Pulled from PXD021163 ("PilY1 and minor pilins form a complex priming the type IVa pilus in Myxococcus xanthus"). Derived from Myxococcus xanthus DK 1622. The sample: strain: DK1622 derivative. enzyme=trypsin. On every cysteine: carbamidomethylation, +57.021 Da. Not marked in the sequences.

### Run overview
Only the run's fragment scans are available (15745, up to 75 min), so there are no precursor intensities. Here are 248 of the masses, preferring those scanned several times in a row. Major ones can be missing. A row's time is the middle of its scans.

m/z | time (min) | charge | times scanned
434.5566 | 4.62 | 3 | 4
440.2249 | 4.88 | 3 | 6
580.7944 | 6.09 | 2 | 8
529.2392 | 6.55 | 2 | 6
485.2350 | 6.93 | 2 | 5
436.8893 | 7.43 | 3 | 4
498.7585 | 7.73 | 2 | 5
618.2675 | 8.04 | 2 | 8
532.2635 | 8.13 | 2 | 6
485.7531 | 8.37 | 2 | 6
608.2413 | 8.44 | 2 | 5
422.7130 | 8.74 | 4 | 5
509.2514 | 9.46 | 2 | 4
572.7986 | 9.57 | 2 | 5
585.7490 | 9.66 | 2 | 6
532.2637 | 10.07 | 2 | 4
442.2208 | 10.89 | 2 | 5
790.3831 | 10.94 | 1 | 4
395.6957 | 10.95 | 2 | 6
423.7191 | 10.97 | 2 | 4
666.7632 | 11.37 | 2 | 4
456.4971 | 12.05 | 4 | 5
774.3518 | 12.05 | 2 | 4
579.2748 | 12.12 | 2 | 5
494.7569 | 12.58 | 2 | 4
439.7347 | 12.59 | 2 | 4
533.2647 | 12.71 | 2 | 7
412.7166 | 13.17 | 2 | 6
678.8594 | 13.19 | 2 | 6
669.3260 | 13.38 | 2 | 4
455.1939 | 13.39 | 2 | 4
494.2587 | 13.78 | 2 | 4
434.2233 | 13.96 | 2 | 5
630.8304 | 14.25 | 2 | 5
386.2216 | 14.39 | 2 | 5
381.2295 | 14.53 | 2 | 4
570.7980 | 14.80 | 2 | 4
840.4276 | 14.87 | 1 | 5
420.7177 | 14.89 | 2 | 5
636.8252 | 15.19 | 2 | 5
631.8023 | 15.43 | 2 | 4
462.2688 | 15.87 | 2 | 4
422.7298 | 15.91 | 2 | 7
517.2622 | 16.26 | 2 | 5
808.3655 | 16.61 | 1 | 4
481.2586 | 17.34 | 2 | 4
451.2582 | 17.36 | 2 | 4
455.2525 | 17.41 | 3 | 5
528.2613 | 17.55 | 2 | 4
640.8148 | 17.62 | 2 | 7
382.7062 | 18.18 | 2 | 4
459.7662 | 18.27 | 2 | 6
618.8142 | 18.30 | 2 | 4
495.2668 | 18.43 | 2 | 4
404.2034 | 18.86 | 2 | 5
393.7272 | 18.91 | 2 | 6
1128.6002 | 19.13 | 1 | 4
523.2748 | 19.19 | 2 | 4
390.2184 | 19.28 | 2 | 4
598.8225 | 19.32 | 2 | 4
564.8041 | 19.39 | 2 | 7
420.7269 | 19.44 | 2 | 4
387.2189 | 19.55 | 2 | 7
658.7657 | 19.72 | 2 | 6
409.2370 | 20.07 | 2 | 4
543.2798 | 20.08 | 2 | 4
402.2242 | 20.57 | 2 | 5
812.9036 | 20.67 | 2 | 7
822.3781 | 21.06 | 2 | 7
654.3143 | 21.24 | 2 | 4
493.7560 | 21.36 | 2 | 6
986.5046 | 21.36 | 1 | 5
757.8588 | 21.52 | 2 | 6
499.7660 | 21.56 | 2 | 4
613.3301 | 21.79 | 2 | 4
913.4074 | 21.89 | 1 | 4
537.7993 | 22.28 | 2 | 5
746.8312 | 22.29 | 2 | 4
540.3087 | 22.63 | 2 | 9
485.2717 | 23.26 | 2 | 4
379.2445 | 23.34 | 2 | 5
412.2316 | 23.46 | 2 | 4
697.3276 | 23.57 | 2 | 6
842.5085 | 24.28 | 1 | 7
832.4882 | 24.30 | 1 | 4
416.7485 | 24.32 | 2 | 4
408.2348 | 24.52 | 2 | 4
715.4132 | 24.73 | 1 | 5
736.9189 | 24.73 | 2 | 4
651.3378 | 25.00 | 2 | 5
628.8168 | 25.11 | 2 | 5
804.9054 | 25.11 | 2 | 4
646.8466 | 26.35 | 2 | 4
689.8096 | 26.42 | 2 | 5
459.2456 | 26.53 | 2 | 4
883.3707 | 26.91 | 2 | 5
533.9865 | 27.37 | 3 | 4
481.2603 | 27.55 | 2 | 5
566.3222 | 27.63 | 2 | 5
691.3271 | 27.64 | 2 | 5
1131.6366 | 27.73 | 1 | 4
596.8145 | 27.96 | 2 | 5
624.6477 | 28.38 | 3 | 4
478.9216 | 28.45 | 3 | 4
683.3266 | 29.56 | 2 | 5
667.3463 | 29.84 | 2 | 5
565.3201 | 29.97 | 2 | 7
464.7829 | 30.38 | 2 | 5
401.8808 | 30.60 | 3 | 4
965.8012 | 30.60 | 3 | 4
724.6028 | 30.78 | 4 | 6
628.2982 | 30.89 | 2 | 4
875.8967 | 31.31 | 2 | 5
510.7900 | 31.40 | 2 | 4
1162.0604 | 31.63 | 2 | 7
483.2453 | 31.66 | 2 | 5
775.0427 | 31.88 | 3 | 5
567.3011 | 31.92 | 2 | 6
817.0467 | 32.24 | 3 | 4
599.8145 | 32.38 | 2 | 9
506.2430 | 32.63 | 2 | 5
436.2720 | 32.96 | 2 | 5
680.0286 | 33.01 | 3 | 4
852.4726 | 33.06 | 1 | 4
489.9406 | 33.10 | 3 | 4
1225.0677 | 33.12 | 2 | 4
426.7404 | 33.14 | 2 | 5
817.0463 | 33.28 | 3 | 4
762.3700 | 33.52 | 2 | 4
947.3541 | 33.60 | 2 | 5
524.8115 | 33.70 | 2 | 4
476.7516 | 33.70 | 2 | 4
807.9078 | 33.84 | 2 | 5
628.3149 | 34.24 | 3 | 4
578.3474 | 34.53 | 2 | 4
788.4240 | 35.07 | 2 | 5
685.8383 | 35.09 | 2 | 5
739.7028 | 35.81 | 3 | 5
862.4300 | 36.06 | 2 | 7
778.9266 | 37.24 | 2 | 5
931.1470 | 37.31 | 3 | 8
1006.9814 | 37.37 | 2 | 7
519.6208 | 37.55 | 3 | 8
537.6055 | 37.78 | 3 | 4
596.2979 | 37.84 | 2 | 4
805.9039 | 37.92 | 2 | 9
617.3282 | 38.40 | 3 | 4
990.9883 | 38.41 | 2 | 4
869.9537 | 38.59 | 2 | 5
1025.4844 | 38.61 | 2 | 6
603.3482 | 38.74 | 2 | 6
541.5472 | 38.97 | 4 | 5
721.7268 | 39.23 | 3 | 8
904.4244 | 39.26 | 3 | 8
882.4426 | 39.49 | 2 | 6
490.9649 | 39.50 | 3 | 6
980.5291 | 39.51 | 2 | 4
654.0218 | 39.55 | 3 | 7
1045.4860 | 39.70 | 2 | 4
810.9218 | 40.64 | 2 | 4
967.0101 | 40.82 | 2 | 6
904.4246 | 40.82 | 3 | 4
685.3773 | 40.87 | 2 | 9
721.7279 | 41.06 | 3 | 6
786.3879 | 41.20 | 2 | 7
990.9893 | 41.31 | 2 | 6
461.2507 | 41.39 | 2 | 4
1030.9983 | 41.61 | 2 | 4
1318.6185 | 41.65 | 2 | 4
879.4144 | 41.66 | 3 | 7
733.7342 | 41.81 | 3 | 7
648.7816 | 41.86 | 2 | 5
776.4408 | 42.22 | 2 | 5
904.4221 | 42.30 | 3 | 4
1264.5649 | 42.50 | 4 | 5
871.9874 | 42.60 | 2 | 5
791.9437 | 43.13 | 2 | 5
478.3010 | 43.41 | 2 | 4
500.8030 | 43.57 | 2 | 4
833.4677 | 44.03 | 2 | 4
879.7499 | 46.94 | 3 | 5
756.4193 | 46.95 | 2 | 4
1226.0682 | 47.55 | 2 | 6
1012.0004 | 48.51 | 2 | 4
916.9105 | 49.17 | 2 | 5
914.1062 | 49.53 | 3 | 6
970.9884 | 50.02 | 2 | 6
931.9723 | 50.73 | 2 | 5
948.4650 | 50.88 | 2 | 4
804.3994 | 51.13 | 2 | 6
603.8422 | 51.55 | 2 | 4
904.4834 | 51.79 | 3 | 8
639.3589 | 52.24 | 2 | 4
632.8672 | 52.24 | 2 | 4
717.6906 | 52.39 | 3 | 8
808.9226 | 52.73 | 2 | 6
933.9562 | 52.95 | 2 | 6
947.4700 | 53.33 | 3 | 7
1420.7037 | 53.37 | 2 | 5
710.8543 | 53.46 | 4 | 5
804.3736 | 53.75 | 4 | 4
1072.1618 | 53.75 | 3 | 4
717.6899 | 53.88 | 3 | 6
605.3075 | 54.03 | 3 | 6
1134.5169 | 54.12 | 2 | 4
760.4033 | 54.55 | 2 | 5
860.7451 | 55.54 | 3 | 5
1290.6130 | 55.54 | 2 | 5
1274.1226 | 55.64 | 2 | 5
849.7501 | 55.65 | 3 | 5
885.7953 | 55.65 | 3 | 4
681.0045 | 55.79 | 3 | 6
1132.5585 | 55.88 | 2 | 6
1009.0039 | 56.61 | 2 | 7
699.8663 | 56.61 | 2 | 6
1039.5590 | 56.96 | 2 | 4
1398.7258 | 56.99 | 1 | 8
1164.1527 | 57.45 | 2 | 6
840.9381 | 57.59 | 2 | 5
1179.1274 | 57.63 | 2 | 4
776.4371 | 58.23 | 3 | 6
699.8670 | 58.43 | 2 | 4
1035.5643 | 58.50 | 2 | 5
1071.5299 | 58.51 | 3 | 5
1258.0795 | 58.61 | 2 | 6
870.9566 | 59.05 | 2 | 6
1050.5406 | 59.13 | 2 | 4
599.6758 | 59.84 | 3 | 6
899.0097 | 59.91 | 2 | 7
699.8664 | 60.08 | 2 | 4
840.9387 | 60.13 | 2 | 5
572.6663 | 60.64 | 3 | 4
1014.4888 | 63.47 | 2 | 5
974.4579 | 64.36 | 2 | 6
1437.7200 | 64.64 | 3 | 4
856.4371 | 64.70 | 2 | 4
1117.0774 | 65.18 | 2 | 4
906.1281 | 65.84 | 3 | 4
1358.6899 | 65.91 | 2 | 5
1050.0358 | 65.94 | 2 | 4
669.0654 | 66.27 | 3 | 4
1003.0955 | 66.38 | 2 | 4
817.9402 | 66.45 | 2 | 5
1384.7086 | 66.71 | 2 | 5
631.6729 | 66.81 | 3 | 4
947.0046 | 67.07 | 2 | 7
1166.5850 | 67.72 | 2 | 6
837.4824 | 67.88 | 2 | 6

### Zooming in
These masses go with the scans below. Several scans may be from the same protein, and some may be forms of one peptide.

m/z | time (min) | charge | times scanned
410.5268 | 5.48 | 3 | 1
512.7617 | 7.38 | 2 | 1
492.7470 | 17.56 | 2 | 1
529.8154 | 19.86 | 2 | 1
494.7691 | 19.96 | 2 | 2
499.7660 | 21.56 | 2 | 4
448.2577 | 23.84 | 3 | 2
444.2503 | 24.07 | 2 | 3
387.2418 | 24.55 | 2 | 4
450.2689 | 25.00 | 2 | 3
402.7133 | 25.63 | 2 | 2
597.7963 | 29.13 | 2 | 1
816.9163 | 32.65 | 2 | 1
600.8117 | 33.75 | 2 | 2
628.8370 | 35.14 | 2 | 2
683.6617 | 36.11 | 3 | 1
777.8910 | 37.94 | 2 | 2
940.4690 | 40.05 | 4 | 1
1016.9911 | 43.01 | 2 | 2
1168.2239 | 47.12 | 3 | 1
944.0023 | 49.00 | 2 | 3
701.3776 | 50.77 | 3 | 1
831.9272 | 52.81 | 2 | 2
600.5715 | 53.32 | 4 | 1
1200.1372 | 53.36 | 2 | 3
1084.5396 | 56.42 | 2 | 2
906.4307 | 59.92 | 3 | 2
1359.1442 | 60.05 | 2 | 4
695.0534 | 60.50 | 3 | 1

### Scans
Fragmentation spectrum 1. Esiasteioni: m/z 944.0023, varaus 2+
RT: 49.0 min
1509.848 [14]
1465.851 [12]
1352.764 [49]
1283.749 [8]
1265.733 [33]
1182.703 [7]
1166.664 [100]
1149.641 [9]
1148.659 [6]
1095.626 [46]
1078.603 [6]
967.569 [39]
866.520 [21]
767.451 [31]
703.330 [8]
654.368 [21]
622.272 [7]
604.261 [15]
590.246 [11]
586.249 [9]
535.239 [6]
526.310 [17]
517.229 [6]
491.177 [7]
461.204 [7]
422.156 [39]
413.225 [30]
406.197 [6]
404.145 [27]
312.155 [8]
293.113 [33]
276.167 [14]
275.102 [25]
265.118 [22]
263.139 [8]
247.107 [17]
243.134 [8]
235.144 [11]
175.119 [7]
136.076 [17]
Annotated peaks:
y(1) +R: 175.119
y(2) +T: 276.167
y(3) +H: 413.225
y(4) +I: 526.310
y(5) +Q: 654.368
y(6) +L: 767.451
y(7) +V: 866.520
y(8) +T: 967.569
y(9) +Q: 1095.626
y(10) +A: 1166.664
y(11) +V: 1265.733
y(12) +S: 1352.764
y(13) +L: 1465.851
b(2) +EY: 293.113
b(3) +E: 422.156
b(4) +L: 535.239
b(5) +S: 622.272
y(9)-NH3: 1078.603
y(10)-H2O: 1148.659
y(10)-NH3: 1149.641
b(2)-H2O: 275.102
b(3)-H2O: 404.145
b(4)-H2O: 517.229
b(5)-H2O: 604.261
b(6)-H2O: 703.330
a(2): 265.118
int EL: 243.134
int YEL: 406.197
imm Y: 136.076
Peptide call: EYELSVAQTVLQIHTR
Estimated confidence: 99%

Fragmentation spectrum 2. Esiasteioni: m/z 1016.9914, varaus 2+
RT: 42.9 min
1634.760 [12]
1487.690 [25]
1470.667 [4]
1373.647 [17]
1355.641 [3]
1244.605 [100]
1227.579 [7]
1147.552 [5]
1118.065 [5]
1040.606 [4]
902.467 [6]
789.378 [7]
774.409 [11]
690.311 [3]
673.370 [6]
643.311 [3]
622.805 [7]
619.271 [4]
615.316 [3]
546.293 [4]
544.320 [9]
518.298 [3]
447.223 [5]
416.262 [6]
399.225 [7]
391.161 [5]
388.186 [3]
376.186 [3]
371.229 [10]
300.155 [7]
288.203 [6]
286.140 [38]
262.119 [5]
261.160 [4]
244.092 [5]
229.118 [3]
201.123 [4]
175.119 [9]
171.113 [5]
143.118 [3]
Annotated peaks:
y(1) +R: 175.119
y(2) +L: 288.203
y(3) +Q: 416.262
y(4) +Q: 544.320
y(6) +TE: 774.409
y(7) +Q: 902.467
y(9) +MN: 1147.552
y(10) +P: 1244.605
y(10)^2: 622.805
y(11) +E: 1373.647
y(12) +N: 1487.690
y(13) +F: 1634.760
b(2) +VA: 171.113
b(3) +D: 286.140
b(4) +L: 399.225
b(5) +F: 546.293
b(7) +NE: 789.378
y(10)-NH3: 1227.579
y(11)-H2O: 1355.641
y(12)-NH3: 1470.667
b(6)-NH3: 643.311
a(2): 143.118
a(4): 371.229
a(5): 518.298
int DL-CO: 201.123
int DL: 229.118
int NE: 244.092
int LF: 261.160
int FN: 262.119
int ADL: 300.155
int DLF: 376.186
int FNE: 391.161
int ADLF: 447.223
Peptide call: VADLFNEPMNQTEQQLR
Estimated confidence: 99%

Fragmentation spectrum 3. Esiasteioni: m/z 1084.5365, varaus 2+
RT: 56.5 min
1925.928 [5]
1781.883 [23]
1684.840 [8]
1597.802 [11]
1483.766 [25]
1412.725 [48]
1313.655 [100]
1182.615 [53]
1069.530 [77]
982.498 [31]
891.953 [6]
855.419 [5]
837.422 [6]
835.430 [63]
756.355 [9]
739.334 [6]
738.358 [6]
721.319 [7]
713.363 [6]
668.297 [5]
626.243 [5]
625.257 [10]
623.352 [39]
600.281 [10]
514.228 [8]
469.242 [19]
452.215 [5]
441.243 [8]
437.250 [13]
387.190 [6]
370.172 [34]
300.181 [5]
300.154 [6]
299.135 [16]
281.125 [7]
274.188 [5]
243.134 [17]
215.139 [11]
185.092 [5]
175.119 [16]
Annotated peaks:
y(1) +R: 175.119
y(2) +V: 274.188
y(3) +Y: 437.250
y(5) +SV: 623.352
y(7) +PD: 835.430
y(8) +F: 982.498
y(9) +S: 1069.530
y(10) +L: 1182.615
y(11) +M: 1313.655
y(12) +V: 1412.725
y(13) +A: 1483.766
y(14) +N: 1597.802
y(15) +S: 1684.840
y(16) +P: 1781.883
y(18) +GS: 1925.928
b(2) +IE: 243.134
b(3) +G: 300.154
b(4) +S: 387.190
b(8): 756.355
b(9) +V: 855.419
a(2): 215.139
int SP: 185.092
int PSN-H2O: 281.125
int PSN: 299.135
int PSNA: 370.172
int PSNAV: 469.242
int PSNAVM: 600.281
Peptide call: IEGSPSNAVMLSFPDSVYVR
Estimated confidence: 99%

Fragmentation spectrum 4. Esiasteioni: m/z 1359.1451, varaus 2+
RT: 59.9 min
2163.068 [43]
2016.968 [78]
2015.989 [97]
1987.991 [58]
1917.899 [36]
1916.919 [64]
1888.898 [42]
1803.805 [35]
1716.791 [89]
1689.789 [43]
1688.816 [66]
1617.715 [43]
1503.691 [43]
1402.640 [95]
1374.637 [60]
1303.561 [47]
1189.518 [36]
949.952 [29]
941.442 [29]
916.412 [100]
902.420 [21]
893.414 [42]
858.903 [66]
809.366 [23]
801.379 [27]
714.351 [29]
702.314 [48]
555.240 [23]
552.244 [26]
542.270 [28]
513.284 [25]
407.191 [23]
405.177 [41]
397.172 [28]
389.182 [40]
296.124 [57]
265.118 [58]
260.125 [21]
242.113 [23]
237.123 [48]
Annotated peaks:
y(2) +YN: 296.124
y(3) +T: 397.172
y(5) +SA: 555.240
y(6) +F: 702.314
b(4): 513.284
b(6) +SN: 714.351
b(7) +S: 801.379
b(8) +D: 916.412
b(10) +SW: 1189.518
b(11) +N: 1303.561
b(12) +V: 1402.640
b(13) +T: 1503.691
b(14) +N: 1617.715
b(14)^2: 809.366
b(15) +V: 1716.791
b(15)^2: 858.903
b(16) +S: 1803.805
b(16)^2: 902.420
b(17) +L: 1916.919
b(18) +V: 2015.989
b(19) +F: 2163.068
b(16)-H2O^2: 893.414
b(17)-H2O^2: 949.952
a(12): 1374.637
a(18): 1987.991
int TY-CO: 237.123
int SAT-H2O: 242.113
int SAT: 260.125
int TY: 265.118
int FSAT: 407.191
Peptide call: IRNESNSDSWNVTNVSLVFSATYN
Estimated confidence: 99%

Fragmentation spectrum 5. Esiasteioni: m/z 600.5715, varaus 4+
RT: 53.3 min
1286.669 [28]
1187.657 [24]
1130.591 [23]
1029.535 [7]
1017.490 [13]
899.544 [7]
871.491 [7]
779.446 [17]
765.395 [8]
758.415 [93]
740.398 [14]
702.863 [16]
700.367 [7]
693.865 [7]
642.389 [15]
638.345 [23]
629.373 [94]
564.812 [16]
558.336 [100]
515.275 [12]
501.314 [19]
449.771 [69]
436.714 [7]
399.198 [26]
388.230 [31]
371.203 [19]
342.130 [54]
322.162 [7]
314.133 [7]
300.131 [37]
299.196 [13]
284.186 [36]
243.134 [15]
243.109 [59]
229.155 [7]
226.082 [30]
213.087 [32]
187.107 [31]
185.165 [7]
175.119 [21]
Annotated peaks:
y(1) +R: 175.119
y(3) +NV: 388.230
y(4) +L: 501.314
y(5) +G: 558.336
y(6) +A: 629.373
y(7) +E: 758.415
y(8) +I: 871.491
b(2) +NQ: 243.109
b(3) +G: 300.131
b(4) +V: 399.198
b(12): 1187.657
b(14)^2 +PD: 700.367
y(3)-NH3: 371.203
y(7)-H2O: 740.398
b(2)-NH3: 226.082
int PD: 213.087
int EI: 243.134
int PDE: 342.130
Peptide call: NQGVIGLHPGTIPDEIEAGLNVR
Estimated confidence: 99%

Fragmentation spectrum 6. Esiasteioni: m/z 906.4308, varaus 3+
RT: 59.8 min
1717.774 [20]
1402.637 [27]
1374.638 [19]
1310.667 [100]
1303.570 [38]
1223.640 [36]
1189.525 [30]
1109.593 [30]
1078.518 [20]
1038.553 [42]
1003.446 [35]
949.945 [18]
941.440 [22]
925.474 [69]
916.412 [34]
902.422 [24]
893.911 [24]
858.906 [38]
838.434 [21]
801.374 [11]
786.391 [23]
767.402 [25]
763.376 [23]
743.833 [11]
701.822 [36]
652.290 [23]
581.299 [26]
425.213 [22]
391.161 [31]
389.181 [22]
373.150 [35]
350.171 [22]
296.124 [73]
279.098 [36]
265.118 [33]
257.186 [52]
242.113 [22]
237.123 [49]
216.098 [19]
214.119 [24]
The same neutral mass as scan 4, in a different charge state and at about the same time. The peaks in common include that scan's b(8), b(10), b(11), b(12), b(15)^2, b(16)^2 and y(2).
Annotated peaks:
y(2) +YN: 296.124
b(8): 916.412
b(9) +S: 1003.446
b(10) +W: 1189.525
b(11) +N: 1303.570
b(11)^2: 652.290
b(12) +V: 1402.637
b(12)^2: 701.822
b(15)^2 +TNV: 858.906
b(16)^2 +S: 902.422
y(2)-NH3: 279.098
b(13)-NH3^2: 743.833
b(16)-NH3^2: 893.911
b(17)-H2O^2: 949.945
a(12): 1374.638
Peptide call: IRNESNSDSWNVTNVSLVFSATYN
Estimated confidence: 90%

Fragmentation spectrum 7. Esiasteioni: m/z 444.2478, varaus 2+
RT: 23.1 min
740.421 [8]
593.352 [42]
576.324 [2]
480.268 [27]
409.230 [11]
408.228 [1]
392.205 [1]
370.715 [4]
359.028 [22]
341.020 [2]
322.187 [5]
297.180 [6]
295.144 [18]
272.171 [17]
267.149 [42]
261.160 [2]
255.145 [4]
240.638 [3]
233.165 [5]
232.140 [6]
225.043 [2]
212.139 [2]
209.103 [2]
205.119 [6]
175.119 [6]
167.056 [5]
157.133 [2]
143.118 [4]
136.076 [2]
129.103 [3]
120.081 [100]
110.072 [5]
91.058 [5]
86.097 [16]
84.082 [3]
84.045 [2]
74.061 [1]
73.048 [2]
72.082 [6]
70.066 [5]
Annotated peaks:
y(1) +R: 175.119
y(2) +P: 272.171
y(3) +H: 409.230
y(4) +A: 480.268
y(4)^2: 240.638
y(5) +L: 593.352
y(5)^2: 297.180
y(6) +F: 740.421
y(6)^2: 370.715
b(2) +FF: 295.144
b(3) +L: 408.228
y(2)-NH3: 255.145
y(3)-NH3: 392.205
y(5)-NH3: 576.324
a(2): 267.149
int AH: 209.103
int FL-CO: 233.165
int FL: 261.160
int LAH: 322.187
imm P: 70.066
imm L/I: 86.097
imm H: 110.072
imm F: 120.081
Peptide call: FFLAHPR
Estimated confidence: 99%

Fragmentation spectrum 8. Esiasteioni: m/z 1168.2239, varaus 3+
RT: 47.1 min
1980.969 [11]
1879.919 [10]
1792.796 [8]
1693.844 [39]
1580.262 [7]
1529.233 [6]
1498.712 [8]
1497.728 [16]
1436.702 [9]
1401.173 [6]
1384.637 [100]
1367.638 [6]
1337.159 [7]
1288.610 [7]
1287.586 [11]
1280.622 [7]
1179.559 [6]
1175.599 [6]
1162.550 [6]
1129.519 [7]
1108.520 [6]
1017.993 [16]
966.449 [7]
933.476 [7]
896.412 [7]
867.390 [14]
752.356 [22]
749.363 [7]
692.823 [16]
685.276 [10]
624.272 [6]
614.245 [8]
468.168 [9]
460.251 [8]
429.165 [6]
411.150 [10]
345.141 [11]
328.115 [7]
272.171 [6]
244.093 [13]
Annotated peaks:
y(2) +PR: 272.171
y(4) +TS: 460.251
y(6) +YE: 752.356
y(7) +D: 867.390
y(8) +V: 966.449
y(9) +Y: 1129.519
y(11) +GT: 1287.586
y(12) +P: 1384.637
y(12)^2: 692.823
y(13) +L: 1497.728
y(13)^2: 749.363
y(15) +PV: 1693.844
y(17) +GE: 1879.919
y(18) +T: 1980.969
y(26)^2: 1401.173
y(27)^2 +A: 1436.702
y(29)^2 +GQ: 1529.233
b(2) +QD: 244.093
b(3) +T: 345.141
b(3)-NH3: 328.115
b(4)-NH3: 429.165
b(6)-NH3: 614.245
b(7)-NH3: 685.276
b(14)-H2O: 1367.638
b(18)-NH3: 1792.796
b(18)-H2O^2: 896.412
precursor-NH3^3: 1162.550
Peptide call: QDTTGQAEIELAAGHTGEPVLPGTYVDYETSPR
Estimated confidence: 99%

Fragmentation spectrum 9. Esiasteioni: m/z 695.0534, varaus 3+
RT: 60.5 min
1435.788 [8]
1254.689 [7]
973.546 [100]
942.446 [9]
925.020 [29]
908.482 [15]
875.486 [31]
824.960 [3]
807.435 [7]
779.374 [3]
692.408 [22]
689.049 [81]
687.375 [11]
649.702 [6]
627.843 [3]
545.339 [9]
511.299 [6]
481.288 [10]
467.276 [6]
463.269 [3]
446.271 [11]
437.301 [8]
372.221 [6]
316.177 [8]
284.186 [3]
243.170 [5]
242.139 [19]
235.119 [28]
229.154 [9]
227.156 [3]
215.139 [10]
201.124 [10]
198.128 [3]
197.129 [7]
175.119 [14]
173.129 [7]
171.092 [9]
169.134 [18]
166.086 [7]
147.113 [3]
Annotated peaks:
y(1) +R: 175.119
y(4) +GTL: 446.271
y(5) +V: 545.339
y(6) +F: 692.408
y(7) +D: 807.435
y(8) +T: 908.482
y(13): 1435.788
y(15)^2 +GR: 824.960
y(16)^2 +T: 875.486
y(17)^2 +V: 925.020
y(18)^2 +P: 973.546
b(2) +HP: 235.119
y(3)-NH3: 372.221
b(3)-H2O: 316.177
b(13)-H2O^2: 687.375
precursor-H2O^3: 689.049
int PV-CO: 169.134
int VT-CO: 173.129
int PV: 197.129
int VT: 201.124
int LT: 215.139
int PVTGR: 511.299
Peptide call: HPVTGRPLGFLTDFVGTLR
Estimated confidence: 99%

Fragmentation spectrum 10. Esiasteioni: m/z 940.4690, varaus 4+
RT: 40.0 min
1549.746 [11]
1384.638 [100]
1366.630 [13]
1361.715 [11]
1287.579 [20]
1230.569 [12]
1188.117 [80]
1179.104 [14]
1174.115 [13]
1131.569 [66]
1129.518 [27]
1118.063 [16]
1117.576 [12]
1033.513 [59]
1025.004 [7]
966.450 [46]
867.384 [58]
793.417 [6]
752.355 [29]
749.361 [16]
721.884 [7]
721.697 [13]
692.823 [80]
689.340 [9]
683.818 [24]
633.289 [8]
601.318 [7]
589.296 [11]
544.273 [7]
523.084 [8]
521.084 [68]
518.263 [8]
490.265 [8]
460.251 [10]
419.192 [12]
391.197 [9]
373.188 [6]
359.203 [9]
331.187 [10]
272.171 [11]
Compared with scan 8, this peptide measures about 256.20 Da heavier. Shared peaks include that scan's y(6), y(7), y(8), y(9), y(11), y(12), y(12)^2 and y(13)^2.
Annotated peaks:
y(2) +PR: 272.171
y(3) +S: 359.203
y(4) +T: 460.251
y(5) +E: 589.296
y(6) +Y: 752.355
y(7) +D: 867.384
y(8) +V: 966.450
y(9) +Y: 1129.518
y(10) +T: 1230.569
y(11) +G: 1287.579
y(12) +P: 1384.638
y(12)^2: 692.823
y(13)^2 +L: 749.361
b(10)^2: 544.273
b(13)^2 +IEL: 721.884
b(20)^2: 1033.513
b(20)^3: 689.340
b(21)^3 +P: 721.697
b(22)^2 +V: 1131.569
b(23)^2 +L: 1188.117
y(12)-H2O: 1366.630
y(12)-H2O^2: 683.818
b(20)-NH3^2: 1025.004
b(23)-H2O^2: 1179.104
int PGTY: 419.192
int PGTYV: 518.263
int PGTYVD: 633.289
Peptide call: KKQDTTGQAEIELAAGHTGEPVLPGTYVDYETSPR
Estimated confidence: 90%

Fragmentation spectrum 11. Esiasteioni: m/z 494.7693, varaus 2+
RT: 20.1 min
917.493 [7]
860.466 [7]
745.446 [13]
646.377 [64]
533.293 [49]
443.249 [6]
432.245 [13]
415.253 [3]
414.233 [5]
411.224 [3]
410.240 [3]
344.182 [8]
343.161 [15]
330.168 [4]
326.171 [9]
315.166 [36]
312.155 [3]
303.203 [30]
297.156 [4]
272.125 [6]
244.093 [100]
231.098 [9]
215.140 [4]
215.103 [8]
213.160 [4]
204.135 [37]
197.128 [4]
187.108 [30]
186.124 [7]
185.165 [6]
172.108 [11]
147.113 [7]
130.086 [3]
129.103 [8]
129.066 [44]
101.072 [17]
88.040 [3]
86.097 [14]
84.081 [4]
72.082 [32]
Annotated peaks:
y(1) +K: 147.113
y(2) +G: 204.135
y(3) +V: 303.203
y(4) +E: 432.245
y(5) +T: 533.293
y(6) +I: 646.377
y(7) +V: 745.446
y(8) +D: 860.466
y(9) +G: 917.493
b(2) +AG: 129.066
b(3) +D: 244.093
b(4) +V: 343.161
y(1)-H2O: 129.103
y(1)-NH3: 130.086
y(2)-H2O: 186.124
y(2)-NH3: 187.108
y(4)-H2O: 414.233
a(2): 101.072
a(4): 315.166
int VI-CO: 185.165
int IT-H2O: 197.128
int VI: 213.160
int DV: 215.103
int IT: 215.140
int TE: 231.098
int GDV: 272.125
int TEV-H2O: 312.155
int ITE-H2O: 326.171
int TEV: 330.168
int ITE: 344.182
int VITE: 443.249
imm V: 72.082
imm K-NH3: 84.081
imm L/I: 86.097
imm D: 88.040
Peptide call: AGDVITEVGK
Estimated confidence: 99%

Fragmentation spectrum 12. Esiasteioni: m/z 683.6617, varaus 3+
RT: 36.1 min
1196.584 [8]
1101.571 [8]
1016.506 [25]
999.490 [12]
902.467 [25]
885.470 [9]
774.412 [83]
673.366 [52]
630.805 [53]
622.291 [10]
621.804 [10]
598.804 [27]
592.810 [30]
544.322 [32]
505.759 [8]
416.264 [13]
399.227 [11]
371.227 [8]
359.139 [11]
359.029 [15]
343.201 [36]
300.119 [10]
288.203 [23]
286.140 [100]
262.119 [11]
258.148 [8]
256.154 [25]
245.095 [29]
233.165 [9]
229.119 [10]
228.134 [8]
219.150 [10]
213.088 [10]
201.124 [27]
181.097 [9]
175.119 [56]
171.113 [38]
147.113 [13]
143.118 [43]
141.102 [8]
Compared with scan 2, the neutral mass is about 16.00 Da heavier. Shared peaks include scan 2's b(3), b(4), y(1), y(2), y(3), y(4), y(6) and y(7). Moved by the same mass, divided by the ion's charge: scan 2's y(10)^2 to 630.805.
Annotated peaks:
y(1) +R: 175.119
y(2) +L: 288.203
y(3) +Q: 416.264
y(4) +Q: 544.322
y(5) +E: 673.366
y(6) +T: 774.412
y(7) +Q: 902.467
y(8) +N: 1016.506
y(10)^2 +PM[+15.9949]: 630.805
b(2) +VA: 171.113
b(3) +D: 286.140
b(4) +L: 399.227
y(8)-NH3: 999.490
y(10)-CH4SO^2: 598.804
y(10)-H2O^2: 621.804
y(10)-NH3^2: 622.291
a(2): 143.118
a(3): 258.148
a(4): 371.227
int DL-CO: 201.124
int DL: 229.119
int PM[+15.9949]: 245.095
int FN: 262.119
int PM[+15.9949]N: 359.139
Peptide call: VADLFNEPM[+15.9949]NQTEQQLR
Estimated confidence: 99%

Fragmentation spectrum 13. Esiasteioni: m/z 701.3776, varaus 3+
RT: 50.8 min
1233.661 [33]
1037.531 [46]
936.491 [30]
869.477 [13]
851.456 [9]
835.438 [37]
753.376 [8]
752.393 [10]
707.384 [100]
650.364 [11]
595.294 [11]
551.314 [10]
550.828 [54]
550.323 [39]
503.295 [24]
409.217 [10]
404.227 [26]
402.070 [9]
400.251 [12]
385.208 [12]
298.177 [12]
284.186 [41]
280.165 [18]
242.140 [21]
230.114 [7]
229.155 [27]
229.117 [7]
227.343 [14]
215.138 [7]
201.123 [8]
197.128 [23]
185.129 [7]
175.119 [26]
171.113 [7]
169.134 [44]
Annotated peaks:
y(1) +R: 175.119
y(3) +TQ: 404.227
y(4) +V: 503.295
y(5) +F: 650.364
y(6) +G: 707.384
y(7) +Q: 835.438
y(8) +T: 936.491
y(9) +T: 1037.531
y(11) +PV: 1233.661
b(2) +IG: 171.113
b(4) +VD: 385.208
b(9): 869.477
y(7)-H2O^2: 409.217
b(6)-H2O: 551.314
b(8)-H2O: 752.393
b(8)-NH3: 753.376
b(9)-H2O: 851.456
int VP-CO: 169.134
int LA: 185.129
int VP: 197.128
int VT: 201.123
int DL: 229.117
int TQ: 230.114
int PVT-H2O: 280.165
int PVT: 298.177
Peptide call: IGVDLANSVPVTTQGFVTQR
Estimated confidence: 99%

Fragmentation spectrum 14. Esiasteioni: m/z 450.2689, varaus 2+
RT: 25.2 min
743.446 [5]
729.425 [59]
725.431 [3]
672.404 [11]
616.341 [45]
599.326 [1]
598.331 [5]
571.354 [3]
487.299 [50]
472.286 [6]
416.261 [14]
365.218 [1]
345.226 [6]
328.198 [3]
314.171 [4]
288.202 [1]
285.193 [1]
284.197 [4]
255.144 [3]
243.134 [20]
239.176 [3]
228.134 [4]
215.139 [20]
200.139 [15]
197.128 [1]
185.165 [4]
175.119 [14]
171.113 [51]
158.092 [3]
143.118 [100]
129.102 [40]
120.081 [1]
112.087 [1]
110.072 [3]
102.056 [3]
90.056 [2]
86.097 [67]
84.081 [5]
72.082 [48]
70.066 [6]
Annotated peaks:
y(1) +R: 175.119
y(2) +I: 288.202
y(3) +G: 345.226
y(4) +A: 416.261
y(5) +A: 487.299
y(6) +E: 616.341
y(7) +L: 729.425
y(7)^2: 365.218
b(2) +AV: 171.113
b(3) +L: 284.197
y(1)-NH3: 158.092
y(3)-NH3: 328.198
y(6)-H2O: 598.331
a(2): 143.118
int LE-CO: 215.139
int LE: 243.134
int LEA: 314.171
imm V: 72.082
imm L/I: 86.097
imm E: 102.056
imm R-NH3: 112.087
Peptide call: AVLEAAGIR
Estimated confidence: 99%

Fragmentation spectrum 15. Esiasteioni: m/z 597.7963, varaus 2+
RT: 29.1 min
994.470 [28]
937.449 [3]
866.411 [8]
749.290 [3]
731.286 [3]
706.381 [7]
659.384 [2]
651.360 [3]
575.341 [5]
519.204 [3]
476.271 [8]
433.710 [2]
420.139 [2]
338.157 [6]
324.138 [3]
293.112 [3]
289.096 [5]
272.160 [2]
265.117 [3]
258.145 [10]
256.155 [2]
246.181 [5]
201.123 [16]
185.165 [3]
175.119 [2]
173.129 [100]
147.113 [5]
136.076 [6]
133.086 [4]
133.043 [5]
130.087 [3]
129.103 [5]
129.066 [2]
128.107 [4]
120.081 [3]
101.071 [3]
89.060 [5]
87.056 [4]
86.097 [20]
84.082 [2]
Annotated peaks:
y(1) +K: 147.113
y(2) +V: 246.181
y(4) +TE: 476.271
y(5) +V: 575.341
y(6) +M: 706.381
y(7) +C: 866.411
y(7)^2: 433.710
y(8) +A: 937.449
y(9) +G: 994.470
b(2) +SI: 201.123
b(3) +G: 258.145
y(1)-H2O: 129.103
y(1)-NH3: 130.087
a(2): 173.129
int GA-CO: 101.071
int GA: 129.066
int GAC: 289.096
int GACM: 420.139
imm K-NH3: 84.082
imm L/I: 86.097
imm C(cam): 133.043
Peptide call: SIGACMVTEVK
Estimated confidence: 99%

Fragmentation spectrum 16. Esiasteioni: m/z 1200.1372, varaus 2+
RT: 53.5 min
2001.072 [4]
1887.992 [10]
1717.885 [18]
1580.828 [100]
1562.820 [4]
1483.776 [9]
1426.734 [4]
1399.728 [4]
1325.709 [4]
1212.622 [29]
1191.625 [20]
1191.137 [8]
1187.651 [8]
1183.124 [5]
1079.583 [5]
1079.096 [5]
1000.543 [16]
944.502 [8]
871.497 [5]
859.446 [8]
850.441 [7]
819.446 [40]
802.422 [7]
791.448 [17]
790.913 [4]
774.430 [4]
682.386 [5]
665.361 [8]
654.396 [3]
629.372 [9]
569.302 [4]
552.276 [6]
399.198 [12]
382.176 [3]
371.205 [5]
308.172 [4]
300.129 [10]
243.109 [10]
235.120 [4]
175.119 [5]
Same neutral mass as scan 5, at another charge and at about the same time. Shared peaks include that scan's b(2), b(3), b(4), b(12), y(1), y(6) and y(8).
Annotated peaks:
y(1) +R: 175.119
y(6): 629.372
y(8) +IE: 871.497
y(9) +E: 1000.543
y(11) +PD: 1212.622
y(12) +I: 1325.709
y(14) +GT: 1483.776
y(15) +P: 1580.828
y(15)^2: 790.913
y(16) +H: 1717.885
y(16)^2: 859.446
y(18) +GL: 1887.992
y(18)^2: 944.502
y(19) +I: 2001.072
y(21)^2 +GV: 1079.096
b(2) +NQ: 243.109
b(3) +G: 300.129
b(4) +V: 399.198
b(6) +IG: 569.302
b(7) +L: 682.386
b(8) +H: 819.446
b(12): 1187.651
b(14) +PD: 1399.728
y(3)-NH3: 371.205
y(15)-H2O: 1562.820
y(16)-H2O^2: 850.441
b(4)-NH3: 382.176
b(6)-NH3: 552.276
b(7)-NH3: 665.361
b(8)-NH3: 802.422
a(7): 654.396
a(8): 791.448
precursor-H2O^2: 1191.137
precursor-NH3^2: 1191.625
int HP: 235.120
int GLH: 308.172
Peptide call: NQGVIGLHPGTIPDEIEAGLNVR
Estimated confidence: 99%

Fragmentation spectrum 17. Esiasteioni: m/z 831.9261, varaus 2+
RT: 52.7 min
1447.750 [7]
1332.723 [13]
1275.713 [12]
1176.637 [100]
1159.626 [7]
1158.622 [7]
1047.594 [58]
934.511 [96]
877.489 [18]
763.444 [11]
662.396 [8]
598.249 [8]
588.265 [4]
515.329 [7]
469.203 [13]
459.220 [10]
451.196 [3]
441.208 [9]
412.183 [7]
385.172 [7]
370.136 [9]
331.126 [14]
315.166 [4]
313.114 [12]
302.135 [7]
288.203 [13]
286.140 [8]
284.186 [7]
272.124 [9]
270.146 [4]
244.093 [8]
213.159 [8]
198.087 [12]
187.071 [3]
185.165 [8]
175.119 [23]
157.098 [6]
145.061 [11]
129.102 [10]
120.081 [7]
Annotated peaks:
y(1) +R: 175.119
y(2) +L: 288.203
y(4) +NI: 515.329
y(5) +F: 662.396
y(6) +T: 763.444
y(7) +N: 877.489
y(8) +G: 934.511
y(9) +L: 1047.594
y(10) +E: 1176.637
y(11) +V: 1275.713
y(12) +G: 1332.723
y(13) +D: 1447.750
b(2) +GS: 145.061
b(4) +AD: 331.126
y(10)-H2O: 1158.622
y(10)-NH3: 1159.626
b(3)-H2O: 198.087
b(4)-H2O: 313.114
b(5)-H2O: 370.136
b(6)-H2O: 469.203
b(7)-H2O: 598.249
int GV-CO: 129.102
int GV: 157.098
int AD: 187.071
int ADG: 244.093
int DGV: 272.124
int GVE: 286.140
imm F: 120.081
Peptide call: GSADGVELGNTFNILR
Estimated confidence: 99%

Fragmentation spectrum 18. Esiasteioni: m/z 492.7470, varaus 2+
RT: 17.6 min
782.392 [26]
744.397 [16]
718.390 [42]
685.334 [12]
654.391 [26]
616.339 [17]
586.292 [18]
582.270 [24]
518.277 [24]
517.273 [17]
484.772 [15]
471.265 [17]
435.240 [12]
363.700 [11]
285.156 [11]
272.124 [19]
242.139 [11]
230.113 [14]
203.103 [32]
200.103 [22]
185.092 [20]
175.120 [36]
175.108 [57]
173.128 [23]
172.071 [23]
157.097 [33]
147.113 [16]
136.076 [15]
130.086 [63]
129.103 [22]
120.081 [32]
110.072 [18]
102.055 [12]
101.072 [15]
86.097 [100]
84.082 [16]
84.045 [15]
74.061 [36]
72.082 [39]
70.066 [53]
Annotated peaks:
y(1) +R: 175.120
y(3) +LM[+15.9949]: 435.240
y(4) +M[+15.9949]: 582.270
y(6) +SI: 782.392
b(2) +TT: 203.103
y(4)-CH4SO: 518.277
y(6)-CH4SO: 718.390
b(2)-H2O: 185.092
b(3)-H2O: 272.124
a(1): 74.061
a(2): 175.108
imm L/I: 86.097
Peptide call: TTSIM[+15.9949]LM[+15.9949]R
Estimated confidence: 99%

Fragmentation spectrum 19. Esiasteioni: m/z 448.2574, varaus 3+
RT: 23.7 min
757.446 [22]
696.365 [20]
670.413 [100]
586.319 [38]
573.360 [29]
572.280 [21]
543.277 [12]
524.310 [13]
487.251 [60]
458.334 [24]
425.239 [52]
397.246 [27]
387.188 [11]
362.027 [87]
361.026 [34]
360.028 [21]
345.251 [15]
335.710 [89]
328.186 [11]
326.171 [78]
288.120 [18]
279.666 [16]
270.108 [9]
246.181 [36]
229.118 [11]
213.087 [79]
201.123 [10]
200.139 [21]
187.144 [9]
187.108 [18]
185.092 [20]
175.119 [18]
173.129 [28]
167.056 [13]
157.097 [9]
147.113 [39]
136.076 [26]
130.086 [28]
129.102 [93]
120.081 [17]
Annotated peaks:
y(1) +K: 147.113
y(2) +V: 246.181
y(3) +V: 345.251
y(3)^2: 173.129
y(4) +L: 458.334
y(5) +D: 573.360
y(6) +P: 670.413
y(6)^2: 335.710
y(7) +S: 757.446
b(2) +AK: 200.139
b(5) +ATD: 487.251
b(6) +V: 586.319
y(1)-H2O: 129.102
y(1)-NH3: 130.086
int SP-CO: 157.097
int SP: 185.092
int VS: 187.108
int DL-CO: 201.123
int PD: 213.087
int DL: 229.118
int ATD-H2O: 270.108
int ATD: 288.120
int PDL: 326.171
int DLV: 328.186
int ATDV: 387.188
int PDLV: 425.239
int PDLVV: 524.310
Peptide call: AKATDVSPDLVVK
Estimated confidence: 99%

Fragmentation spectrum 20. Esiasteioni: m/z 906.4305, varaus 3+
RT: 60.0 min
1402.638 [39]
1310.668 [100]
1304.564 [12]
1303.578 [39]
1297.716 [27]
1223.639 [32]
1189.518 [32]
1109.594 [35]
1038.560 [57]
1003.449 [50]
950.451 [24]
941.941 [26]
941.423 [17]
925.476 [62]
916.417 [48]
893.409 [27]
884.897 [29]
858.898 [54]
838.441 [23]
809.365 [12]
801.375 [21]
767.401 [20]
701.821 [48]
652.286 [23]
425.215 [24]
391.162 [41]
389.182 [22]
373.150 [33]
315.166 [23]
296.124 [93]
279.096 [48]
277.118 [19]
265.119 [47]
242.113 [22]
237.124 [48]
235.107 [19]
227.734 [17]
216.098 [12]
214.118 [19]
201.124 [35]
The same precursor as scan 6 and at about the same time. Recurring here: that scan's b(9), b(10), b(11), b(11)^2, b(12), b(12)^2, b(15)^2 and y(2).
Annotated peaks:
y(2) +YN: 296.124
b(7): 801.375
b(8) +D: 916.417
b(9) +S: 1003.449
b(10) +W: 1189.518
b(11) +N: 1303.578
b(11)^2: 652.286
b(12) +V: 1402.638
b(12)^2: 701.821
b(14)^2 +TN: 809.365
b(15)^2 +V: 858.898
y(2)-NH3: 279.096
b(16)-H2O^2: 893.409
b(17)-NH3^2: 950.451
int VT: 201.124
int NV: 214.118
int TN: 216.098
int FS: 235.107
int TY-CO: 237.124
int TY: 265.119
int NVT: 315.166
Peptide call: IRNESNSDSWNVTNVSLVFSATYN
Estimated confidence: 90%

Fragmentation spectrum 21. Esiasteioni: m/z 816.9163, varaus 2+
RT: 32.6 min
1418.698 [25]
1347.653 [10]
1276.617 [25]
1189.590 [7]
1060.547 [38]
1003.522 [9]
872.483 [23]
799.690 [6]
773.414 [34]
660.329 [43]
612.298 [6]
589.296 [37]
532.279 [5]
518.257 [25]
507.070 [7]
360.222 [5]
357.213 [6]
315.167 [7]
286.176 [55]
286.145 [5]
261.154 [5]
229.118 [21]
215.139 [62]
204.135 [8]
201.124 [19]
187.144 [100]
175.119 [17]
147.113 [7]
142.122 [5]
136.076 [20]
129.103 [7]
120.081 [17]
Annotated peaks:
y(1) +K: 147.113
y(2) +G: 204.135
y(5) +GQE: 518.257
y(6) +A: 589.296
y(7) +A: 660.329
y(8) +I: 773.414
y(9) +V: 872.483
y(10) +M: 1003.522
y(11) +G: 1060.547
y(12) +E: 1189.590
y(13) +S: 1276.617
y(14) +A: 1347.653
y(15) +A: 1418.698
b(2) +TI: 215.139
b(3) +A: 286.176
b(4) +A: 357.213
y(1)-H2O: 129.103
y(3)-H2O: 315.167
b(7)-H2O: 612.298
a(2): 187.144
Peptide call: TIAASEGMVIAAGQEGK
Estimated confidence: 99%

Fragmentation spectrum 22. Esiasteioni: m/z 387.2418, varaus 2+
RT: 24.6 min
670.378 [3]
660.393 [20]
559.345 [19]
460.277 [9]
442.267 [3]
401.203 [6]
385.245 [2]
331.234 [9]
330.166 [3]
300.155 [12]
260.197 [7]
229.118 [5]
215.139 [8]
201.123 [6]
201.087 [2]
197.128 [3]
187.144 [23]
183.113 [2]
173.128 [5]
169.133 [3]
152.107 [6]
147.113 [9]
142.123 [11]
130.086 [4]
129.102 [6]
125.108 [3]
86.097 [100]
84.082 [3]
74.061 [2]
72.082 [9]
Annotated peaks:
y(1) +K: 147.113
y(2) +L: 260.197
y(3) +A: 331.234
y(4) +E: 460.277
y(5) +V: 559.345
y(6) +T: 660.393
b(2) +LT: 215.139
y(1)-H2O: 129.102
y(1)-NH3: 130.086
y(4)-H2O: 442.267
b(2)-H2O: 197.128
a(2): 187.144
int TV-CO: 173.128
int TV-H2O: 183.113
int EA: 201.087
int TV: 201.123
int VE: 229.118
int VEA: 300.155
int TVE: 330.166
int TVEA: 401.203
imm V: 72.082
imm T: 74.061
imm K-NH3: 84.082
imm L/I: 86.097
Peptide call: LTVEALK
Estimated confidence: 99%

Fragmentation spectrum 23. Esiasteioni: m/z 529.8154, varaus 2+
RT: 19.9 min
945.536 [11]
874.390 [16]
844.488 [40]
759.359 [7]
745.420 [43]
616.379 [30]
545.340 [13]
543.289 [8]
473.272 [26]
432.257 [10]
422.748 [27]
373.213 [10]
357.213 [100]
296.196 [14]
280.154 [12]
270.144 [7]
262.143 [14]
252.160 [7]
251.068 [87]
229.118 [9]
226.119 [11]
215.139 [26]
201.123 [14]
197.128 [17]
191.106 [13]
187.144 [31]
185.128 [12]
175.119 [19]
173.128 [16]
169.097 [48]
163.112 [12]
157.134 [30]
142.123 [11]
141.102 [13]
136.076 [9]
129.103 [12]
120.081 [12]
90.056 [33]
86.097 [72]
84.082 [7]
Relative to scan 22, this peptide measures about 285.15 Da heavier. Shared peaks include scan 22's b(2). Shifted by that mass: scan 22's y(1) to 432.257 (y(3) here), y(2) to 545.340 (y(4) here), y(3) to 616.379 (y(5) here), y(4) to 745.420 (y(6) here), y(5) to 844.488 (y(7) here).
Annotated peaks:
y(1) +R: 175.119
y(3) +KE: 432.257
y(4) +L: 545.340
y(5) +A: 616.379
y(6) +E: 745.420
y(6)^2: 373.213
y(7) +V: 844.488
y(7)^2: 422.748
y(8) +T: 945.536
y(8)^2: 473.272
b(2) +LT: 215.139
b(2)-H2O: 197.128
b(3)-H2O: 296.196
a(2): 187.144
int AL-CO: 157.134
int TV-CO: 173.128
int AL: 185.128
int TV: 201.123
int VE: 229.118
imm K-NH3: 84.082
imm L/I: 86.097
Peptide call: LTVEALKER
Estimated confidence: 99%

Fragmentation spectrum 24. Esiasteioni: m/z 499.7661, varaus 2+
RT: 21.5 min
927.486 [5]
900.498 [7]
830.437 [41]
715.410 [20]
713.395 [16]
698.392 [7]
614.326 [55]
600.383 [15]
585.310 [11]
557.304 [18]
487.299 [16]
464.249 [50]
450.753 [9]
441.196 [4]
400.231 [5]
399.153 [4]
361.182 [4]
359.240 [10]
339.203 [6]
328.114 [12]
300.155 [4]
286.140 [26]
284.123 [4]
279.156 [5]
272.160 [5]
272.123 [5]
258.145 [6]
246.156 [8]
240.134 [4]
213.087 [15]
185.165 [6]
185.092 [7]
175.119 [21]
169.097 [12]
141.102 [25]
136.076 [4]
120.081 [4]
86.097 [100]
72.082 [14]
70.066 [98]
Annotated peaks:
y(1) +R: 175.119
y(3) +GE: 361.182
y(5) +PV: 557.304
y(5)^2: 279.156
y(6) +G: 614.326
y(7) +V: 713.395
b(3) +GDL: 286.140
a(3): 258.145
imm P: 70.066
imm V: 72.082
imm L/I: 86.097
Peptide call: GDLVGPVGER
Estimated confidence: 99%

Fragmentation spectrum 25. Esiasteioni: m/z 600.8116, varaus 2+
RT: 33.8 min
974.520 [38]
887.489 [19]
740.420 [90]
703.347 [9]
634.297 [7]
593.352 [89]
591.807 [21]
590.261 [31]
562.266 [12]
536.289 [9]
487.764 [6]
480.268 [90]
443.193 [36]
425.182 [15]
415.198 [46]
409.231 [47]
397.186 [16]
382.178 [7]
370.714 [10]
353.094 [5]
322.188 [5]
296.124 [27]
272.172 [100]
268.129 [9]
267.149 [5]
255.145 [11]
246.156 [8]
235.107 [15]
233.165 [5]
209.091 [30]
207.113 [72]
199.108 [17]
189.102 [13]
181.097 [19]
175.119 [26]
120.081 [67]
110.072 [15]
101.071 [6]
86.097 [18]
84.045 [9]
Compared with scan 7, the neutral mass is about 313.13 Da heavier. Shared peaks include that scan's y(1), y(2), y(3), y(4), y(5), y(6) and y(6)^2.
Annotated peaks:
y(1) +R: 175.119
y(2) +P: 272.172
y(3) +H: 409.231
y(4) +A: 480.268
y(5) +L: 593.352
y(6) +F: 740.420
y(6)^2: 370.714
y(7) +F: 887.489
y(8) +S: 974.520
y(8)^2: 487.764
y(9)^2 +P: 536.289
y(2)-NH3: 255.145
b(2)-H2O: 209.091
b(3)-H2O: 296.124
b(4)-H2O: 443.193
b(5)-H2O: 590.261
b(6)-H2O: 703.347
a(2): 199.108
precursor-H2O^2: 591.807
int SF-CO: 207.113
int SF: 235.107
int LAH: 322.188
int SFF: 382.178
imm E-H2O: 84.045
imm L/I: 86.097
imm H: 110.072
imm F: 120.081
Peptide call: EPSFFLAHPR
Estimated confidence: 99%

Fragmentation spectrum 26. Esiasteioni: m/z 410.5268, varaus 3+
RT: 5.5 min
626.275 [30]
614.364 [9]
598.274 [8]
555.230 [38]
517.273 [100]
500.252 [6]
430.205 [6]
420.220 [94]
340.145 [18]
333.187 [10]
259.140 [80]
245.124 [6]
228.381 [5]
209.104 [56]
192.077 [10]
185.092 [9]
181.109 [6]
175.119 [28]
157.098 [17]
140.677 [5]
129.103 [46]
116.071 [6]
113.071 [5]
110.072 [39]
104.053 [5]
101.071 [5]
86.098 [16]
Annotated peaks:
y(1) +R: 175.119
y(3) +AS: 333.187
y(4) +S: 420.220
y(5) +P: 517.273
y(5)^2: 259.140
b(2) +AH: 209.104
b(3) +M: 340.145
b(6) +SAG: 555.230
b(7) +A: 626.275
y(2)-NH3: 245.124
y(5)-NH3: 500.252
a(2): 181.109
a(7): 598.274
int SP-CO: 157.098
int SP: 185.092
imm M: 104.053
imm H: 110.072
Peptide call: AHMSAGASPSASR
Estimated confidence: 99%

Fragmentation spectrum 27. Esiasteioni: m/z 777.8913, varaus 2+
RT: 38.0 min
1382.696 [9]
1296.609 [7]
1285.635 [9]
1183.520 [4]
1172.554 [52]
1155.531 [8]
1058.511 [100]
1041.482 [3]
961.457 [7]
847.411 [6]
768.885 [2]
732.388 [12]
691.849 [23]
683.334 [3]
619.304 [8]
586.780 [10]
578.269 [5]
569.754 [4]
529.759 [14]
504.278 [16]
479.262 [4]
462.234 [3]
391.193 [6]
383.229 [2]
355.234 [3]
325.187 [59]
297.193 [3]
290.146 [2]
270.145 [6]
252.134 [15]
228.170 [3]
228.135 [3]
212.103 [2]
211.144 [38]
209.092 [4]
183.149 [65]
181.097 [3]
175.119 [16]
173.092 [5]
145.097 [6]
Annotated peaks:
y(1) +R: 175.119
y(2) +D: 290.146
y(3) +T: 391.193
y(4) +L: 504.278
y(5) +D: 619.304
y(6) +L: 732.388
y(7) +D: 847.411
y(8) +N: 961.457
y(9) +P: 1058.511
y(9)^2: 529.759
y(10) +N: 1172.554
y(10)^2: 586.780
y(11) +I: 1285.635
y(12) +P: 1382.696
y(12)^2: 691.849
b(2) +AT: 173.092
b(3) +P: 270.145
b(4) +I: 383.229
y(9)-NH3: 1041.482
y(10)-NH3: 1155.531
y(10)-NH3^2: 578.269
y(12)-NH3^2: 683.334
b(3)-H2O: 252.134
b(5)-H2O: 479.262
a(2): 145.097
a(4): 355.234
precursor-H2O^2: 768.885
int PI-CO: 183.149
int PI: 211.144
int NP: 212.103
int IN: 228.135
int PIN: 325.187
Peptide call: ATPINPNDLDLTDR
Estimated confidence: 99%

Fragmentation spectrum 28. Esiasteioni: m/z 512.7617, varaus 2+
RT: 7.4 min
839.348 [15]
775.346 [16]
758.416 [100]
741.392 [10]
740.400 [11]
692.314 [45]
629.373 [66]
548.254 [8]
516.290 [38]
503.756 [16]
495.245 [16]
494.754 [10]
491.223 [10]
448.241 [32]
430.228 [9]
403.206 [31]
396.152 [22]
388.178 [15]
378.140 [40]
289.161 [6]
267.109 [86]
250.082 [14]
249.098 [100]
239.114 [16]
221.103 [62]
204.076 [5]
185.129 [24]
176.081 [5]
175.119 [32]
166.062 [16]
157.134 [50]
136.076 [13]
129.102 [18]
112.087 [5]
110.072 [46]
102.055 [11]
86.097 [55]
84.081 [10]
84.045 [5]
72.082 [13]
Annotated peaks:
y(1) +R: 175.119
y(2) +N: 289.161
y(3) +N: 403.206
y(4) +I: 516.290
y(5) +L: 629.373
y(6) +E: 758.416
y(7)^2 +H: 448.241
b(2) +EH: 267.109
b(3) +E: 396.152
y(6)-H2O: 740.400
y(6)-NH3: 741.392
b(2)-H2O: 249.098
b(3)-H2O: 378.140
b(4)-H2O: 491.223
a(1): 102.055
a(2): 239.114
precursor-H2O^2: 503.756
imm E-H2O: 84.045
imm L/I: 86.097
imm H: 110.072
imm R-NH3: 112.087
Peptide call: EHELINNR
Estimated confidence: 99%

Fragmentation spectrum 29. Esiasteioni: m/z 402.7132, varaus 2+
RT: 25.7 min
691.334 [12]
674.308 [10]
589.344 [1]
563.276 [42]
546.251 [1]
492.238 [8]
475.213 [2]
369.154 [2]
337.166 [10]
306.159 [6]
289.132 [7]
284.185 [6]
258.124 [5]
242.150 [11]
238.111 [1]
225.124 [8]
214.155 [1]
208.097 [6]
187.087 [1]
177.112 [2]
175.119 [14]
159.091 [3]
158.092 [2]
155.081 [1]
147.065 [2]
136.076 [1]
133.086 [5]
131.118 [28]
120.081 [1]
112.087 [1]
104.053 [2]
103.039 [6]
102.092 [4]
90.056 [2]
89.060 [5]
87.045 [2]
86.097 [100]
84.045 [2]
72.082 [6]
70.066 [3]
Annotated peaks:
y(1) +R: 175.119
y(2) +M: 306.159
y(3) +W: 492.238
y(4) +A: 563.276
b(3) +AAV: 242.150
y(1)-NH3: 158.092
y(2)-NH3: 289.132
y(3)-NH3: 475.213
y(4)-NH3: 546.251
a(3): 214.155
imm V: 72.082
imm M: 104.053
imm R-NH3: 112.087
imm W: 159.091
Peptide call: AAVAWMR
Estimated confidence: 95%

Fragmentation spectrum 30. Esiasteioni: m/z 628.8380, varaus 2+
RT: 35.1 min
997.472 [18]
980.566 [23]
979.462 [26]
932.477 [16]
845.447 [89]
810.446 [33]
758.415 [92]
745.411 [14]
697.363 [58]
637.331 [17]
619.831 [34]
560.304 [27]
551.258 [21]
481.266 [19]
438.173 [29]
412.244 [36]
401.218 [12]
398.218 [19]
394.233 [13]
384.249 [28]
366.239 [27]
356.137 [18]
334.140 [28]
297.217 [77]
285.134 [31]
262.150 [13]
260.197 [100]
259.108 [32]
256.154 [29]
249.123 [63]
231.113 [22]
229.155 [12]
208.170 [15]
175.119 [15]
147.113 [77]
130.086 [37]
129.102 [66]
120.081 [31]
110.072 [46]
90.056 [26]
Annotated peaks:
y(1) +K: 147.113
y(2) +L: 260.197
y(7): 810.446
b(3) +EFG: 334.140
b(5) +LL: 560.304
b(6) +H: 697.363
b(9) +NAD: 997.472
y(1)-H2O: 129.102
y(1)-NH3: 130.086
b(2)-H2O: 259.108
b(9)-H2O: 979.462
a(2): 249.123
precursor-H2O^2: 619.831
int HNAD: 438.173
imm H: 110.072
imm F: 120.081
Peptide call: EFGLLHNADLK
Estimated confidence: 99%

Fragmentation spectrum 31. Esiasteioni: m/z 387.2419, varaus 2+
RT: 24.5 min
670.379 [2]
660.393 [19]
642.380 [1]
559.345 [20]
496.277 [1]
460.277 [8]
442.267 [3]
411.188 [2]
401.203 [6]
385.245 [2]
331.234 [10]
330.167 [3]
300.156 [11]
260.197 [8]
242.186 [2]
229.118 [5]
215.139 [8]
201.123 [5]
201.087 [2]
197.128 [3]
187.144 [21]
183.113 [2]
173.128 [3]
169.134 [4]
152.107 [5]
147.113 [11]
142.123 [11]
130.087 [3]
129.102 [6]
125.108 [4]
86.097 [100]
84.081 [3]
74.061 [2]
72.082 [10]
The same precursor as scan 22 and at about the same time. The peaks in common include that scan's b(2), y(1), y(2), y(3), y(4), y(5) and y(6).
Annotated peaks:
y(1) +K: 147.113
y(2) +L: 260.197
y(3) +A: 331.234
y(4) +E: 460.277
y(5) +V: 559.345
y(6) +T: 660.393
b(2) +LT: 215.139
y(1)-H2O: 129.102
y(1)-NH3: 130.087
y(2)-H2O: 242.186
y(4)-H2O: 442.267
y(6)-H2O: 642.380
b(2)-H2O: 197.128
b(5)-H2O: 496.277
a(2): 187.144
int TV-CO: 173.128
int TV-H2O: 183.113
int EA: 201.087
int TV: 201.123
int VE: 229.118
int VEA: 300.156
int TVE: 330.167
int TVEA: 401.203
imm V: 72.082
imm T: 74.061
imm K-NH3: 84.081
imm L/I: 86.097
Peptide call: LTVEALK
Estimated confidence: 99%

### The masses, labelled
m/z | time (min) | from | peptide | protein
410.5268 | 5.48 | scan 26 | AHMSAGASPSASR | LysM domain protein (Q1D813)
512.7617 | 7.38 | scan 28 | EHELINNR | Cyclic nucleotide-binding domain protein (Q1CYZ6)
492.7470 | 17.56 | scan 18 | TTSIM[+15.9949]LM[+15.9949]R | Cyclic nucleotide-binding domain protein (Q1CYZ6)
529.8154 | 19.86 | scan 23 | LTVEALKER | Cyclic nucleotide-binding domain protein (Q1CYZ6)
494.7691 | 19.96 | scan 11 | AGDVITEVGK | Cyclic nucleotide-binding domain protein (Q1CYZ6)
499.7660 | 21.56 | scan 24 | GDLVGPVGER | LysM domain protein (Q1D813)
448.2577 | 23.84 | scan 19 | AKATDVSPDLVVK | Outer membrane protein beta-barrel domain-containing protein (Q1DDT8)
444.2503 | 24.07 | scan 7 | FFLAHPR | Cyclic nucleotide-binding domain protein (Q1CYZ6)
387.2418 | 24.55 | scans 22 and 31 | LTVEALK | Cyclic nucleotide-binding domain protein (Q1CYZ6)
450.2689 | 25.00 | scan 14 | AVLEAAGIR | rpsE
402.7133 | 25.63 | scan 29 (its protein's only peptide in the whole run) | AAVAWMR | Uncharacterized protein (Q1DE17) (rests on one peptide)
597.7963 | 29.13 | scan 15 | SIGACMVTEVK | LysM domain protein (Q1D813)
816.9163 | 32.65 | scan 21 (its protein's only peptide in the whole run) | TIAASEGMVIAAGQEGK | pgsA (rests on one peptide)
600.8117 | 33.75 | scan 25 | EPSFFLAHPR | Cyclic nucleotide-binding domain protein (Q1CYZ6)
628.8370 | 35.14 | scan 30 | EFGLLHNADLK | Cyclic nucleotide-binding domain protein (Q1CYZ6)
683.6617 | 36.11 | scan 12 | VADLFNEPM[+15.9949]NQTEQQLR | Cyclic nucleotide-binding domain protein (Q1CYZ6)
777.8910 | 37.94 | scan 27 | ATPINPNDLDLTDR | rpsE
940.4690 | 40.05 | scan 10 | KKQDTTGQAEIELAAGHTGEPVLPGTYVDYETSPR | Cyclic nucleotide-binding domain protein (Q1CYZ6)
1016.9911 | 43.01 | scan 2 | VADLFNEPMNQTEQQLR | Cyclic nucleotide-binding domain protein (Q1CYZ6)
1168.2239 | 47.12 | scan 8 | QDTTGQAEIELAAGHTGEPVLPGTYVDYETSPR | Cyclic nucleotide-binding domain protein (Q1CYZ6)
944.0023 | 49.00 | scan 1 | EYELSVAQTVLQIHTR | Cyclic nucleotide-binding domain protein (Q1CYZ6)
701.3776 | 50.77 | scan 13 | IGVDLANSVPVTTQGFVTQR | LysM domain protein (Q1D813)
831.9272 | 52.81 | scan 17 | GSADGVELGNTFNILR | LysM domain protein (Q1D813)
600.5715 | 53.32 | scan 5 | NQGVIGLHPGTIPDEIEAGLNVR | Cyclic nucleotide-binding domain protein (Q1CYZ6)
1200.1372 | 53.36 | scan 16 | NQGVIGLHPGTIPDEIEAGLNVR | Cyclic nucleotide-binding domain protein (Q1CYZ6)
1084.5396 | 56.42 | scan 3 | IEGSPSNAVMLSFPDSVYVR | LysM domain protein (Q1D813)
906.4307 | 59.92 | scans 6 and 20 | IRNESNSDSWNVTNVSLVFSATYN | Outer membrane protein beta-barrel domain-containing protein (Q1DDT8)
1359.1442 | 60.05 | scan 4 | IRNESNSDSWNVTNVSLVFSATYN | Outer membrane protein beta-barrel domain-containing protein (Q1DDT8)
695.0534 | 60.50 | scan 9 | HPVTGRPLGFLTDFVGTLR | LysM domain protein (Q1D813)

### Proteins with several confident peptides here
- Scans 1, 2, 5, 7, 8, 10, 11, 12, 16, 18, 22, 23, 25, 28, 30 and 31: 13 peptides of Cyclic nucleotide-binding domain protein (MXAN_6248, Q1CYZ6). These scans cover residues 118-127, 218-294, 296-314, 339-348, 395-402 and 407-429 of its 469 residues.
- Scans 3, 9, 13, 15, 17, 24 and 26: 7 peptides of LysM domain protein (MXAN_3001, Q1D813). These scans cover residues 166-185, 193-212, 236-254, 277-286, 326-341, 368-378 and 399-411 of its 411 residues.
- Scans 4, 6, 19 and 20: 2 peptides of Outer membrane protein beta-barrel domain-containing protein (MXAN_0924, Q1DDT8). These scans cover residues 52-64 and 188-211 of its 211 residues.
- Scans 14 and 27: 2 peptides of Small ribosomal subunit protein uS5 (rpsE, Q1D758). These scans cover residues 2-15 and 114-122 of its 173 residues.